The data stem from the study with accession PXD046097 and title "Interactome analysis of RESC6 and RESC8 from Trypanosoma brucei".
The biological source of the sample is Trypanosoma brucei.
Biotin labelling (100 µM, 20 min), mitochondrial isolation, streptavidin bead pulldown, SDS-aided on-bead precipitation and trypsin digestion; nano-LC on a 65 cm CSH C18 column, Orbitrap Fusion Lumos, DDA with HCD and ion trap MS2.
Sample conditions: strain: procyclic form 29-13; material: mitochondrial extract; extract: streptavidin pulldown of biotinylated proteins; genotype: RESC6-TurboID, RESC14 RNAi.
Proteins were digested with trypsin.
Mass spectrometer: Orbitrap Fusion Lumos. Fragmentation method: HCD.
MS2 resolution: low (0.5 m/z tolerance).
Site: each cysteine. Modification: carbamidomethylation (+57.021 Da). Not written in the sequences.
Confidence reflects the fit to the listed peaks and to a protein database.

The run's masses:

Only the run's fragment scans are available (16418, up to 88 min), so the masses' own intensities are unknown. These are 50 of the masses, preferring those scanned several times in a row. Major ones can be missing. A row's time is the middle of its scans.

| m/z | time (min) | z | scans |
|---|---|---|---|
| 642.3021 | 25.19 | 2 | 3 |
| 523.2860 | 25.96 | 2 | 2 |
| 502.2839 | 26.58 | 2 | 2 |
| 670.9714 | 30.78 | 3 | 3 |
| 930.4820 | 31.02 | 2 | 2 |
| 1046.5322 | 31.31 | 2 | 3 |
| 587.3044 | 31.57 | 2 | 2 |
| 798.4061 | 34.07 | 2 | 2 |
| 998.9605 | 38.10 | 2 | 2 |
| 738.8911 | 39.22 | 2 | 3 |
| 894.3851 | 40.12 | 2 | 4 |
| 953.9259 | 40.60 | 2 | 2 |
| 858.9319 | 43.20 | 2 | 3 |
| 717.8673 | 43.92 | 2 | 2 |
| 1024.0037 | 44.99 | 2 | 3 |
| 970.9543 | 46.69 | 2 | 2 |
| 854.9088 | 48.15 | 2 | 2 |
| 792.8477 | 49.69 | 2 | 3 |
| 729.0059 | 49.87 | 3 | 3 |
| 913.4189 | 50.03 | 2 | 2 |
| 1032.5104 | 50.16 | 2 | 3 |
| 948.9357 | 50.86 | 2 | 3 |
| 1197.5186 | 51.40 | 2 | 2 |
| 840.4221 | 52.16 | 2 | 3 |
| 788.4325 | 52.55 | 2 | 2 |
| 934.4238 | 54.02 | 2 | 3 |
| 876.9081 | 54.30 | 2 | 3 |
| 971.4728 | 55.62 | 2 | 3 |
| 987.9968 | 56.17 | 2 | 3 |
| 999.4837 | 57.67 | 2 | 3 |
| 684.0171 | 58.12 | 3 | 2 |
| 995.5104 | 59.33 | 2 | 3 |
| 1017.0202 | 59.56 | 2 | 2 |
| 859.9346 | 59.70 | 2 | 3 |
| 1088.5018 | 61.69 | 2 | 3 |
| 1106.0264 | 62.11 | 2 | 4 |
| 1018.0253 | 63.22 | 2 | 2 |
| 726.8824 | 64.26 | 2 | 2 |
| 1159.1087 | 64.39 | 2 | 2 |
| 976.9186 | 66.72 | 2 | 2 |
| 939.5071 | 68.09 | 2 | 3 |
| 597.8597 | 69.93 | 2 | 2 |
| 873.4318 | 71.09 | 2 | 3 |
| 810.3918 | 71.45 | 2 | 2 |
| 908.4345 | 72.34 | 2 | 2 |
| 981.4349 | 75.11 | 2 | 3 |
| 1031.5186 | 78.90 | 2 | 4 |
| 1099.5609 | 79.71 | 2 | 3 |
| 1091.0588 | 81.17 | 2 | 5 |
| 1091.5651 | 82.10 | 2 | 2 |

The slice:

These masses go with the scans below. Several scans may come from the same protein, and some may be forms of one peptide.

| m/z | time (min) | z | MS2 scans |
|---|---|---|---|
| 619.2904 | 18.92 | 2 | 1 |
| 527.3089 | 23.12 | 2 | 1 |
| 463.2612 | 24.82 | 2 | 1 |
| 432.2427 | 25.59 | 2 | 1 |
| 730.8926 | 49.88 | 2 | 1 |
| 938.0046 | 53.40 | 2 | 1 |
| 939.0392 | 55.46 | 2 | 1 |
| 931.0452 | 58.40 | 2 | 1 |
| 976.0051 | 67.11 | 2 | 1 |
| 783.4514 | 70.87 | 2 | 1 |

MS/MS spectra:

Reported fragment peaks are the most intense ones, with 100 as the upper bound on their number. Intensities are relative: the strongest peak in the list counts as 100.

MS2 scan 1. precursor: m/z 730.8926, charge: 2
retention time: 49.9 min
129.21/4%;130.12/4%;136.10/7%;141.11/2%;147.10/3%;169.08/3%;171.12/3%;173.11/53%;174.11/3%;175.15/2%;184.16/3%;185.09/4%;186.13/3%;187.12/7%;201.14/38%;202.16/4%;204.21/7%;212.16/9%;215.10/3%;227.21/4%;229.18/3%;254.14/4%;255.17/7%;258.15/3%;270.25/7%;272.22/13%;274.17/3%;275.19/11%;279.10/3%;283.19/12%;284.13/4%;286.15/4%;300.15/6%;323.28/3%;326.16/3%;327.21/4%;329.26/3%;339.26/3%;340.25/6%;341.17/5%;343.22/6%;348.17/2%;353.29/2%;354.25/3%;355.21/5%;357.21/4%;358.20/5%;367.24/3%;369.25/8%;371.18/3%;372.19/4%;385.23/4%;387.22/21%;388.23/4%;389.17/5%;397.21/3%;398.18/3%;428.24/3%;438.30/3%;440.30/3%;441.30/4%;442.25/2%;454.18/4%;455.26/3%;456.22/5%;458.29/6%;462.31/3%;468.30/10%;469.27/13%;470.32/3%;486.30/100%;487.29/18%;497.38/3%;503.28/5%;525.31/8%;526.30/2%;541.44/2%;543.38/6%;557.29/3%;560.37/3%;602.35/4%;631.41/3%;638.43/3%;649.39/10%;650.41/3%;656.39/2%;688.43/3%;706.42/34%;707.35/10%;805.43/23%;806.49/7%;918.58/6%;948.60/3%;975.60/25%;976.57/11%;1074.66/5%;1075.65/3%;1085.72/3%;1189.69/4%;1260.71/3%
Top hit: SLADVGLVGYPNAGK
Conf.: 0.99
Not ruled out: none in contention
From: GTP-binding protein, putative (Tb10.6k15.3230, Q38AM0)
Ions assigned:
  486.30 y5 or b5
  173.11 a2
  201.14 b2
  706.42 y7
  975.60 y10 or b10
  805.43 y8
  387.22 b4
  469.27 y5-NH3 or b5-NH3
  272.22 b3
  275.19 y3
  468.30 b5-H2O or y5-H2O
  649.39 y6
  707.35 y7 isotope
  369.25 b4-H2O
  525.31 b6-H2O
  806.49 y8 isotope
  187.12 y2-NH3
  204.21 y2
  136.10 Imm-Y
  458.29 a5
  918.58 y9
  543.38 b6
  389.17 y4
  1074.66 y11
  388.23 b4 isotope
  372.19 y4-NH3
  1189.69 y12
  254.14 b3-H2O
  147.10 y1
  650.41 y6 isotope
  258.15 y3-NH3
  1075.65 y11 isotope
  1260.71 y13
  638.43 b7-H2O
  688.43 y7-H2O
  656.39 b7

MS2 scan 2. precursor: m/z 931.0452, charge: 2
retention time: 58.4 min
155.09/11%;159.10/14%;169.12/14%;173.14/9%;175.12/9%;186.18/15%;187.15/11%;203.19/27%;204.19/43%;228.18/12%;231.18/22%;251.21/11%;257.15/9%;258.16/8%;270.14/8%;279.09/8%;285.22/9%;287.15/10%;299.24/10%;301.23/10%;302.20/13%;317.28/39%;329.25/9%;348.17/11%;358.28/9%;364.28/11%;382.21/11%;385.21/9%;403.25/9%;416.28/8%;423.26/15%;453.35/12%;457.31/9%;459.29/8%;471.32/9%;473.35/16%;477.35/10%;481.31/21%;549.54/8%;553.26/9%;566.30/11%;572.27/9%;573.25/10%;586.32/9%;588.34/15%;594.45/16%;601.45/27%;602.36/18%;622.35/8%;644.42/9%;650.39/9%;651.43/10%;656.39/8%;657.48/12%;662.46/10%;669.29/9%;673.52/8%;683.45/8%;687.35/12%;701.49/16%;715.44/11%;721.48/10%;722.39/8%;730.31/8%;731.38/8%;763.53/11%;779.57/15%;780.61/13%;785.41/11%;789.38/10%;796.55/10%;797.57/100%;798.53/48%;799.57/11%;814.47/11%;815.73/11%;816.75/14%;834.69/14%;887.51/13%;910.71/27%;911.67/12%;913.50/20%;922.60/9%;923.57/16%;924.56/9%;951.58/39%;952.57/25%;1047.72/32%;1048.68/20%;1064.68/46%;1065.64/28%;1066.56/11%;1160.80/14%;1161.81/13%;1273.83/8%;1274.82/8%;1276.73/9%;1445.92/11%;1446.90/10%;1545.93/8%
Top hit: VMATGQLLHIPVGAGVLGK
Conf.: 0.99
Not ruled out: none in contention
From: ATP synthase subunit alpha, mitochondrial (Tb427.07.7420, Q9GS23)
Ions assigned:
  797.57 y9
  798.53 y9 isotope
  1064.68 b10
  204.19 y2
  317.28 y3
  951.58 b9
  1047.72 y11
  1065.64 b10 isotope
  203.19 a2
  601.45 y7
  910.71 y10
  952.57 b9 isotope
  231.18 b2
  1048.68 y11 isotope
  701.49 b7 or y14++
  473.35 y5
  186.18 y2-H2O
  588.34 b6
  1160.80 y12
  302.20 b3
  911.67 y10 isotope
  814.47 b8
  1445.92 b15
  299.24 y3-H2O
  1446.90 b15 isotope
  796.55 b8-H2O
  385.21 b4-H2O
  403.25 b4
  416.28 y4
  1273.83 y13
  673.52 a7
  1274.82 y13 isotope

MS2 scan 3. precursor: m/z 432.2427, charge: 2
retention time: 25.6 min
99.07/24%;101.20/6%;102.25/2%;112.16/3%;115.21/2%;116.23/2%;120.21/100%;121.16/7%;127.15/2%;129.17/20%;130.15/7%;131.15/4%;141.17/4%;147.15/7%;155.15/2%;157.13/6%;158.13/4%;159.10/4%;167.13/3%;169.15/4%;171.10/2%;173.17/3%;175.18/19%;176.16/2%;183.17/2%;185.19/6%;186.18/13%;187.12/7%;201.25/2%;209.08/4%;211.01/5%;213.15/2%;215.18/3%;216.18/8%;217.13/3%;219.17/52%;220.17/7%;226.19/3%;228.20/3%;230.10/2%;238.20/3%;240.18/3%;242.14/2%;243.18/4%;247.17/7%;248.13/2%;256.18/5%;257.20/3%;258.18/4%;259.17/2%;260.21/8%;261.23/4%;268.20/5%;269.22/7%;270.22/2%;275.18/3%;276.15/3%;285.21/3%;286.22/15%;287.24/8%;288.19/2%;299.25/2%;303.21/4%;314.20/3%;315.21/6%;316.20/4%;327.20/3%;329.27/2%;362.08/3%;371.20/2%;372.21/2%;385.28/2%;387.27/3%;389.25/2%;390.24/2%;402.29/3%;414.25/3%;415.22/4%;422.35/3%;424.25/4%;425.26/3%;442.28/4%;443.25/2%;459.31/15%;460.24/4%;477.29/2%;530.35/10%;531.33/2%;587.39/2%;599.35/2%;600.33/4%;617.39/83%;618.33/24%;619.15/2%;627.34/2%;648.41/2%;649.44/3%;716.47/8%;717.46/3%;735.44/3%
Top hit: FVSAGVQR
Conf.: 0.99
Not ruled out: none in contention
From: ATP synthase subunit gamma, mitochondrial (ATPF1G, A0A161CFW5)
Ions assigned:
  617.39 y6
  219.17 a2
  618.33 y6 isotope
  175.18 y1
  459.31 y4
  286.22 y2-NH3
  530.35 y5
  716.47 y7
  247.17 b2
  157.13 y1-H2O
  303.21 y2
  442.28 y4-NH3
  600.33 y6-NH3
  460.24 y4 isotope
  285.21 y2-H2O
  402.29 y3
  387.27 b4-H2O
  717.46 y7 isotope
  599.35 y6-H2O
  531.33 y5 isotope
  385.28 y3-NH3

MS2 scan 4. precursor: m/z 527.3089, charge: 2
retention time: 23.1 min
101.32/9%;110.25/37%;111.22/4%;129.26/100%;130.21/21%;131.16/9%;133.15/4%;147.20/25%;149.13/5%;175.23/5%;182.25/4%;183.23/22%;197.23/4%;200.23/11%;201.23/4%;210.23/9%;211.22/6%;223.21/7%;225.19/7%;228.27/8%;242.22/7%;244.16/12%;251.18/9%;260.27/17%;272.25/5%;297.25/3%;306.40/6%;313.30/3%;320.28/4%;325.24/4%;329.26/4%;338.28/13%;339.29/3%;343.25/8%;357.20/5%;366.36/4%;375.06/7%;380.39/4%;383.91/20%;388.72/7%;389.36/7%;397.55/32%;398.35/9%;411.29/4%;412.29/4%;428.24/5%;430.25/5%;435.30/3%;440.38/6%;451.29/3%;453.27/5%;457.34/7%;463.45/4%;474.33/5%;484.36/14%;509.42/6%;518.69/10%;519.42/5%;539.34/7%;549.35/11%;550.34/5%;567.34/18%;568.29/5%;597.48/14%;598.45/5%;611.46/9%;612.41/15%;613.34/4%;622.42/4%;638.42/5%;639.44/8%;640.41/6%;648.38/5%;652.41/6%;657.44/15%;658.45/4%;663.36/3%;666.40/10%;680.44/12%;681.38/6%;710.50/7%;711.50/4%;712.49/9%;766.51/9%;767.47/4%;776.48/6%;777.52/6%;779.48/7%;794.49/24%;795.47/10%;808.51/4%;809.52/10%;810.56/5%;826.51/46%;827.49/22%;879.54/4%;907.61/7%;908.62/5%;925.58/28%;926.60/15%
Top hit: KVNDLSHIK
Conf.: 0.99
Not ruled out: none in contention
From: GTP-binding protein, putative (Tb10.6k15.3230, Q38AM0)
Ions assigned:
  129.26 y1-H2O
  826.51 y7
  110.25 Imm-H
  397.55 y3 or b7++
  925.58 y8
  147.20 y1
  794.49 b7
  827.49 y7 isotope
  260.27 y2
  926.60 y8 isotope
  657.44 b6
  597.48 y5
  484.36 y4
  200.23 a2
  809.52 y7-NH3
  795.47 b7 isotope
  712.49 y6
  766.51 a7
  210.23 b2-H2O
  101.32 a1
  639.44 b6-H2O
  228.27 b2
  242.22 y2-H2O
  457.34 b4
  776.48 b7-H2O
  440.38 b4-NH3
  598.45 y5 isotope
  810.56 y7-NH3 isotope
  658.45 b6 isotope
  808.51 y7-H2O
  325.24 b3-NH3

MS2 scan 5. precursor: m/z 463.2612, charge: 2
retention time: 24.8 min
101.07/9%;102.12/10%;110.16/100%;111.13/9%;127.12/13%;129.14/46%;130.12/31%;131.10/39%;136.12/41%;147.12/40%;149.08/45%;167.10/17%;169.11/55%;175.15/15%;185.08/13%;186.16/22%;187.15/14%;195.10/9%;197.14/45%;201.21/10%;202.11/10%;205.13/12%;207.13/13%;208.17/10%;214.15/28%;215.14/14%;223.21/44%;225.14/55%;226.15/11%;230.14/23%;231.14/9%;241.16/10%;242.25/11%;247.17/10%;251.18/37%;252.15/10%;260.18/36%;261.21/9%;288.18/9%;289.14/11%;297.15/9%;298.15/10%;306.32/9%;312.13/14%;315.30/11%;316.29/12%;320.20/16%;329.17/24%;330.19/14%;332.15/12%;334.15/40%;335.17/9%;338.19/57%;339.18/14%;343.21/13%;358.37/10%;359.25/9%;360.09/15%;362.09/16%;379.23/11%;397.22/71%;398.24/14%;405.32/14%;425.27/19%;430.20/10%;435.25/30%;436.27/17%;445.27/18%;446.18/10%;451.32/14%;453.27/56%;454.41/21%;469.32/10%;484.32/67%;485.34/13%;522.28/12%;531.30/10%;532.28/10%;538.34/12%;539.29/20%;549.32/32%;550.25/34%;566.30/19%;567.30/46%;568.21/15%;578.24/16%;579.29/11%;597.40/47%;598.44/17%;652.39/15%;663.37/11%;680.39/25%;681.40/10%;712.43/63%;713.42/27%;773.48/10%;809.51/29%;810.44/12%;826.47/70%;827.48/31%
Relative to scan 4, the neutral mass is about 128.10 Da lighter. Recurring here: that scan's y1, y2, y4, y5, y6 and y7. Shifted by that mass: scan 4's b4 to 329.17 (b3 here).
Top hit: VNDLSHIK
Conf.: 0.99
Not ruled out: none in contention
From: GTP-binding protein, putative (Tb10.6k15.3230, Q38AM0)
Ions assigned:
  110.16 Imm-H
  397.22 y3
  826.47 y7
  484.32 y4
  712.43 y6
  597.40 y5
  129.14 y1-H2O
  197.14 b2-NH3
  147.12 y1
  260.18 y2
  827.48 y7 isotope
  214.15 b2
  713.42 y6 isotope
  329.17 b3
  186.16 a2
  425.27 b4-NH3
  598.44 y5 isotope
  312.13 b3-NH3
  398.24 y3 isotope
  485.34 y4 isotope
  379.23 y3-H2O
  242.25 y2-H2O

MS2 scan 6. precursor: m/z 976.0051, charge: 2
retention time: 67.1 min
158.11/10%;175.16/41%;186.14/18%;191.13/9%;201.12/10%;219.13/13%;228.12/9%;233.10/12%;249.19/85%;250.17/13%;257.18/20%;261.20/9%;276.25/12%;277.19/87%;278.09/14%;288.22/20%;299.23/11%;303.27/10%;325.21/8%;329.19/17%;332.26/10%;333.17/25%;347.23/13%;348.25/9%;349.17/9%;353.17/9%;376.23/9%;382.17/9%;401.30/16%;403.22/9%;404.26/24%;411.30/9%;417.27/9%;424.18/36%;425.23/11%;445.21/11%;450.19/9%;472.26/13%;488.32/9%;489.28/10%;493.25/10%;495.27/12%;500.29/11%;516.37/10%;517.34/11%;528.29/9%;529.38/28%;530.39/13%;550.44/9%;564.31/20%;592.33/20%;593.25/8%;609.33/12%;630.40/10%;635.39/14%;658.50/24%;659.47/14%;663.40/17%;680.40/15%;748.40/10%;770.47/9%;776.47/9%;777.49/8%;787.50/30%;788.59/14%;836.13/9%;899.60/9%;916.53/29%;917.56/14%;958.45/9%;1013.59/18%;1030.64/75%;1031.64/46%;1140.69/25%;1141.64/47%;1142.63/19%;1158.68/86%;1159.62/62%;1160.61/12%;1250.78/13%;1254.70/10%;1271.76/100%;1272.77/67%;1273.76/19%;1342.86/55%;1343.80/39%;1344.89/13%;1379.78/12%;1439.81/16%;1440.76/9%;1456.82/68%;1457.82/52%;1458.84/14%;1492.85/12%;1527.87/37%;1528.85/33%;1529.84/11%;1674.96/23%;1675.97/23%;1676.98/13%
Top hit: YLFANALQNEEEQLIR
Conf.: 0.99
Not ruled out: none in contention
From: ATP synthase subunit gamma, mitochondrial (ATPF1G, A0A161CFW5)
Ions assigned:
  1271.76 y10
  277.19 b2
  1158.68 y9
  249.19 a2
  1030.64 y8
  1456.82 y12
  1272.77 y10 isotope
  1159.62 y9 isotope
  1342.86 y11
  1457.82 y12 isotope
  1141.64 y9-NH3
  1031.64 y8 isotope
  175.16 y1
  1343.80 y11 isotope
  1527.87 y13
  424.18 b3
  1528.85 y13 isotope
  787.50 y6
  916.53 y7
  529.38 y4
  1140.69 y9-H2O
  658.50 y5
  1675.97 y14 isotope
  1674.96 y14
  592.33 b5-NH3
  288.22 y2
  1142.63 y9-NH3 isotope
  1013.59 y8-NH3
  663.40 b6-NH3
  401.30 y3
  1439.81 y12-NH3
  680.40 b6
  917.56 y7 isotope
  788.59 y6 isotope
  530.39 y4 isotope
  495.27 b4
  609.33 b5
  425.23 b3 isotope
  1254.70 y10-NH3
  770.47 y6-NH3
  776.47 b7-NH3
  1440.76 y12-NH3 isotope
  593.25 b5-NH3 isotope

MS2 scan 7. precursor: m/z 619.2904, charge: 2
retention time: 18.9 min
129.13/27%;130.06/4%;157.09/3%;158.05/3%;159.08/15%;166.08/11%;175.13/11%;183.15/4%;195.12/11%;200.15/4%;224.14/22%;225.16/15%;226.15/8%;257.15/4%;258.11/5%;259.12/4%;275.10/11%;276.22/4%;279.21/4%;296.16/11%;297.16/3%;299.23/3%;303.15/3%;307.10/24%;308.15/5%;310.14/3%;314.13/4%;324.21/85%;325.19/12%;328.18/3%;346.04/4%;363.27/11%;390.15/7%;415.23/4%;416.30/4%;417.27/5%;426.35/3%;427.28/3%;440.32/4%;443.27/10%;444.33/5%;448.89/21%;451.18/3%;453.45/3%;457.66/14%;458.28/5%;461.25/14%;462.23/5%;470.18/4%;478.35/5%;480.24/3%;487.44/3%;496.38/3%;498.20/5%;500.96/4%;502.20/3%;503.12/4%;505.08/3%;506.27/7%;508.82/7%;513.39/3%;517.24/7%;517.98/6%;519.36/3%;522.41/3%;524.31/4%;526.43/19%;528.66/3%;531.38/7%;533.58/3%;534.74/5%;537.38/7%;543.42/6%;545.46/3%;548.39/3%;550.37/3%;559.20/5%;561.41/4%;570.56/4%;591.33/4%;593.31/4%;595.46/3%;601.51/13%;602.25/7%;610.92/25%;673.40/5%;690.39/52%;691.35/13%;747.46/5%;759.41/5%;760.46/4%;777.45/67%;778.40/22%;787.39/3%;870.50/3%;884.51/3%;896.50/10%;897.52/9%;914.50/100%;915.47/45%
Top hit: WHHSPTESTR
Conf.: 0.99
Not ruled out: none in contention
From: GTP-binding protein, putative (Tb10.6k15.3230, Q38AM0)
Ions assigned:
  914.50 y8
  324.21 b2
  777.45 y7
  690.39 y6
  915.47 y8 isotope
  778.40 y7 isotope
  448.89 y8-H2O++
  526.43 y9++
  461.25 b3
  691.35 y6 isotope
  296.16 a2
  175.13 y1
  363.27 y3
  443.27 b3-H2O
  896.50 y8-H2O
  759.41 y7-H2O
  462.23 b3 isotope
  673.40 y6-NH3
  276.22 y2
  593.31 y5

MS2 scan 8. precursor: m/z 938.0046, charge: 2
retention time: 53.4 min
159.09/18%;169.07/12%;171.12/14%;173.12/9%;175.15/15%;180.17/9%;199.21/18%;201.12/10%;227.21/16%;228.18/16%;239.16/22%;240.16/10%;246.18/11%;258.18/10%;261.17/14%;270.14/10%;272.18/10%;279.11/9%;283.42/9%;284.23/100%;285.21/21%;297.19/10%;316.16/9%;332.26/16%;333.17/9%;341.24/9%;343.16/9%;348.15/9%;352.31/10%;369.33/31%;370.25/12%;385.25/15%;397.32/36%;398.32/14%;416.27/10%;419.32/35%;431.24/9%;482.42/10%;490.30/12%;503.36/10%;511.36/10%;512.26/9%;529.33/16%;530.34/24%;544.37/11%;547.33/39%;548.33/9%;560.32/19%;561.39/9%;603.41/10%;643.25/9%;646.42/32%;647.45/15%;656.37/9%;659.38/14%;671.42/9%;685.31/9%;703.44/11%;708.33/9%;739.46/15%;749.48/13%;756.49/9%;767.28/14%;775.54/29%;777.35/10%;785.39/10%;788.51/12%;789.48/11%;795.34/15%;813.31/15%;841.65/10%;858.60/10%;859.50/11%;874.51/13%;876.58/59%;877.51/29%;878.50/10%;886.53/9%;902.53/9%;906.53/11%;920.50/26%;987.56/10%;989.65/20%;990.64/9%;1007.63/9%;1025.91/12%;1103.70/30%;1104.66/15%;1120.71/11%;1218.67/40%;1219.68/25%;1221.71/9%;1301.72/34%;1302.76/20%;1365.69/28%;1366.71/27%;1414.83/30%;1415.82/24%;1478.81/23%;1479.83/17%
Top hit: IGIILM[+15.9949]DNITEVQSGQK
Conf.: 0.99
Not ruled out: none in contention
From: ATP synthase subunit alpha, mitochondrial (Tb427.07.7420, Q9GS23)
Ions assigned:
  284.23 b3
  876.58 y8
  1218.67 y11
  547.33 y5
  397.32 b4
  419.32 y4
  646.42 y6
  369.33 a4
  1103.70 y10
  775.54 y7
  877.51 y8 isotope
  1365.69 y12
  1366.71 y12 isotope
  1219.68 y11 isotope
  530.34 y5-NH3
  1478.81 y13
  989.65 y9
  1479.83 y13 isotope
  332.26 y3
  529.33 y5-H2O
  647.45 y6 isotope
  1104.66 y10 isotope
  171.12 b2
  859.50 y8-NH3
  858.60 a8 or y8-H2O
  258.18 y2-NH3
  482.42 a5
  990.64 y9 isotope
  886.53 b8
  548.33 y5 isotope

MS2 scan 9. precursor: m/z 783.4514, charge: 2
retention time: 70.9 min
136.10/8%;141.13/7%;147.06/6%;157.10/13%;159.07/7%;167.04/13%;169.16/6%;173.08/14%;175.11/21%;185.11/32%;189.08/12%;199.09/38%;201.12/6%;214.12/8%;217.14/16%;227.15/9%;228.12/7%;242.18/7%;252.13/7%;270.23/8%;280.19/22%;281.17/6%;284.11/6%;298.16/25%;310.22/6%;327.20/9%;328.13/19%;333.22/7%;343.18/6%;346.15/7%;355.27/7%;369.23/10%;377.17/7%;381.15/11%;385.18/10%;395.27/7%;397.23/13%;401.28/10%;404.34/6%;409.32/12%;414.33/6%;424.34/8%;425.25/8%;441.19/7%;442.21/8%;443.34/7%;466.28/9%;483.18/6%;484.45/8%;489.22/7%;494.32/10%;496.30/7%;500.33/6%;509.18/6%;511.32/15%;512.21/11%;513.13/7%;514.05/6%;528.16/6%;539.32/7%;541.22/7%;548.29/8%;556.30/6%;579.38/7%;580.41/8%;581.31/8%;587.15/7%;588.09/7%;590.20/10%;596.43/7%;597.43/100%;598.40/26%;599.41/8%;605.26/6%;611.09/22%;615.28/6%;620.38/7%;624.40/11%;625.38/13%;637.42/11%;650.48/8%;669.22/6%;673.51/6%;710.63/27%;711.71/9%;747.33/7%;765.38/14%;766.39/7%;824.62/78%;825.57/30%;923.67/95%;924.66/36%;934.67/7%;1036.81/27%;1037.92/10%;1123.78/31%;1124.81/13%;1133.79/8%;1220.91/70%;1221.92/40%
Top hit: DTEPSIVNIPVLIR
Conf.: 0.99
Not ruled out: none in contention
From: RNA-editing ligase 2, mitochondrial (REL2, P86925)
Ions assigned:
  597.43 y5
  923.67 y8
  824.62 y7
  1220.91 y11
  1221.92 y11 isotope
  199.09 b2-H2O
  924.66 y8 isotope
  1123.78 y10
  825.57 y7 isotope
  1036.81 y9
  710.63 y6
  598.40 y5 isotope
  611.09 y11++
  175.11 y1
  328.13 b3-H2O
  217.14 b2
  625.38 b6-H2O
  157.10 y1-H2O
  1124.81 y10 isotope
  189.08 a2
  1037.92 y9 isotope
  401.28 y3
  711.71 y6 isotope
  425.25 b4-H2O
  270.23 y2-H2O
  580.41 y5-NH3
  346.15 b3
  579.38 y5-H2O
  500.33 y4
  615.28 a6

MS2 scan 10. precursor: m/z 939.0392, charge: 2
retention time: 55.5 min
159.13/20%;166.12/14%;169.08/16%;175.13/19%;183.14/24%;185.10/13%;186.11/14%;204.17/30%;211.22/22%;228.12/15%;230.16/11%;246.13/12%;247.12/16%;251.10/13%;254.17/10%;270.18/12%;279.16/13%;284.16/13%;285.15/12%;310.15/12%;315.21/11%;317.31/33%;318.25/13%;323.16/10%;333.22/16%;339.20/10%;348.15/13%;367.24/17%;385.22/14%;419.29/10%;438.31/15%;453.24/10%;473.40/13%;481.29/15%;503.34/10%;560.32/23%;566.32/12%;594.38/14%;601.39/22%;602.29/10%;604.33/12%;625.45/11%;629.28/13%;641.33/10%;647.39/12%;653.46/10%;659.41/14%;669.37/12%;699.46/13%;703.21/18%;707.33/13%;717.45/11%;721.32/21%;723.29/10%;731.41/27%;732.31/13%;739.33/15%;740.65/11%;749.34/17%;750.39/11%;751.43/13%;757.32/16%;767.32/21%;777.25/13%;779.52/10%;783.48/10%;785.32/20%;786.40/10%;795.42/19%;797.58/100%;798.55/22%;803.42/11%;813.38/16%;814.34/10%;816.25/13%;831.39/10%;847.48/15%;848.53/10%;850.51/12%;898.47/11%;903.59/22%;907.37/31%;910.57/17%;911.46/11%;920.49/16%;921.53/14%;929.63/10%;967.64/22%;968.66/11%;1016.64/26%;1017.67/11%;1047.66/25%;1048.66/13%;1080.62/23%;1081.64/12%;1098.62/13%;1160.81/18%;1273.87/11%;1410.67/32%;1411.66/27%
Relative to scan 2, the neutral mass is about 15.99 Da heavier. Shared peaks include scan 2's y3, y5, y7, y9, y10, y11, y12 and y13. Shifted by that mass: scan 2's b2 to 247.12, b3 to 318.25, b4 to 419.29, b6 to 604.33, b9 to 967.64.
Top hit: VM[+15.9949]ATGQLLHIPVGAGVLGK
Conf.: 0.99
Not ruled out: none in contention
From: ATP synthase subunit alpha, mitochondrial (Tb427.07.7420, Q9GS23)
Ions assigned:
  797.58 y9
  317.31 y3
  204.17 y2
  1047.66 y11
  1080.62 b10
  798.55 y9 isotope
  967.64 b9
  601.39 y7
  1160.81 y12
  910.57 y10
  813.38 b8-NH3
  247.12 b2
  816.25 y17++
  473.40 y5
  1048.66 y11 isotope
  699.46 b7-H2O
  318.25 b3
  604.33 b6
  1081.64 b10 isotope
  968.66 b9 isotope
  717.45 b7
  1273.87 y13
  911.46 y10 isotope
  602.29 y7 isotope
  814.34 b8-NH3 isotope
  419.29 b4

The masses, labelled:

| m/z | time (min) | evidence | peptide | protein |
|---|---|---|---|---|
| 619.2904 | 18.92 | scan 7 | WHHSPTESTR | GTP-binding protein, putative (Q38AM0) |
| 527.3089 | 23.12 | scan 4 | KVNDLSHIK | GTP-binding protein, putative (Q38AM0) |
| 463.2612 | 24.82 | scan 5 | VNDLSHIK | GTP-binding protein, putative (Q38AM0) |
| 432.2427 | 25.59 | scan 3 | FVSAGVQR | ATPF1G |
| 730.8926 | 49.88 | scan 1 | SLADVGLVGYPNAGK | GTP-binding protein, putative (Q38AM0) |
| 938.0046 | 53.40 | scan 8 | IGIILM[+15.9949]DNITEVQSGQK | Tb427.07.7420 |
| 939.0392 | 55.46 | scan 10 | VM[+15.9949]ATGQLLHIPVGAGVLGK | Tb427.07.7420 |
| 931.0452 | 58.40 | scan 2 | VMATGQLLHIPVGAGVLGK | Tb427.07.7420 |
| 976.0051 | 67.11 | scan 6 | YLFANALQNEEEQLIR | ATPF1G |
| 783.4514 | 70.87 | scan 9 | DTEPSIVNIPVLIR | REL2 |

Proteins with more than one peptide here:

- Scans 1, 4, 5 and 7: 4 peptides of GTP-binding protein, putative (Tb10.6k15.3230, Q38AM0). These scans cover residues 66-74, 149-158 and 173-187 of its 472 residues.
- Scans 2, 8 and 10: 2 peptides of ATP synthase subunit alpha, mitochondrial (Tb427.07.7420, Q9GS23). These scans cover residues 103-138 of its 584 residues.
- Scans 3 and 6: 2 peptides of ATP synthase subunit gamma, mitochondrial (ATPF1G, A0A161CFW5). These scans cover residues 164-171 and 200-215 of its 305 residues.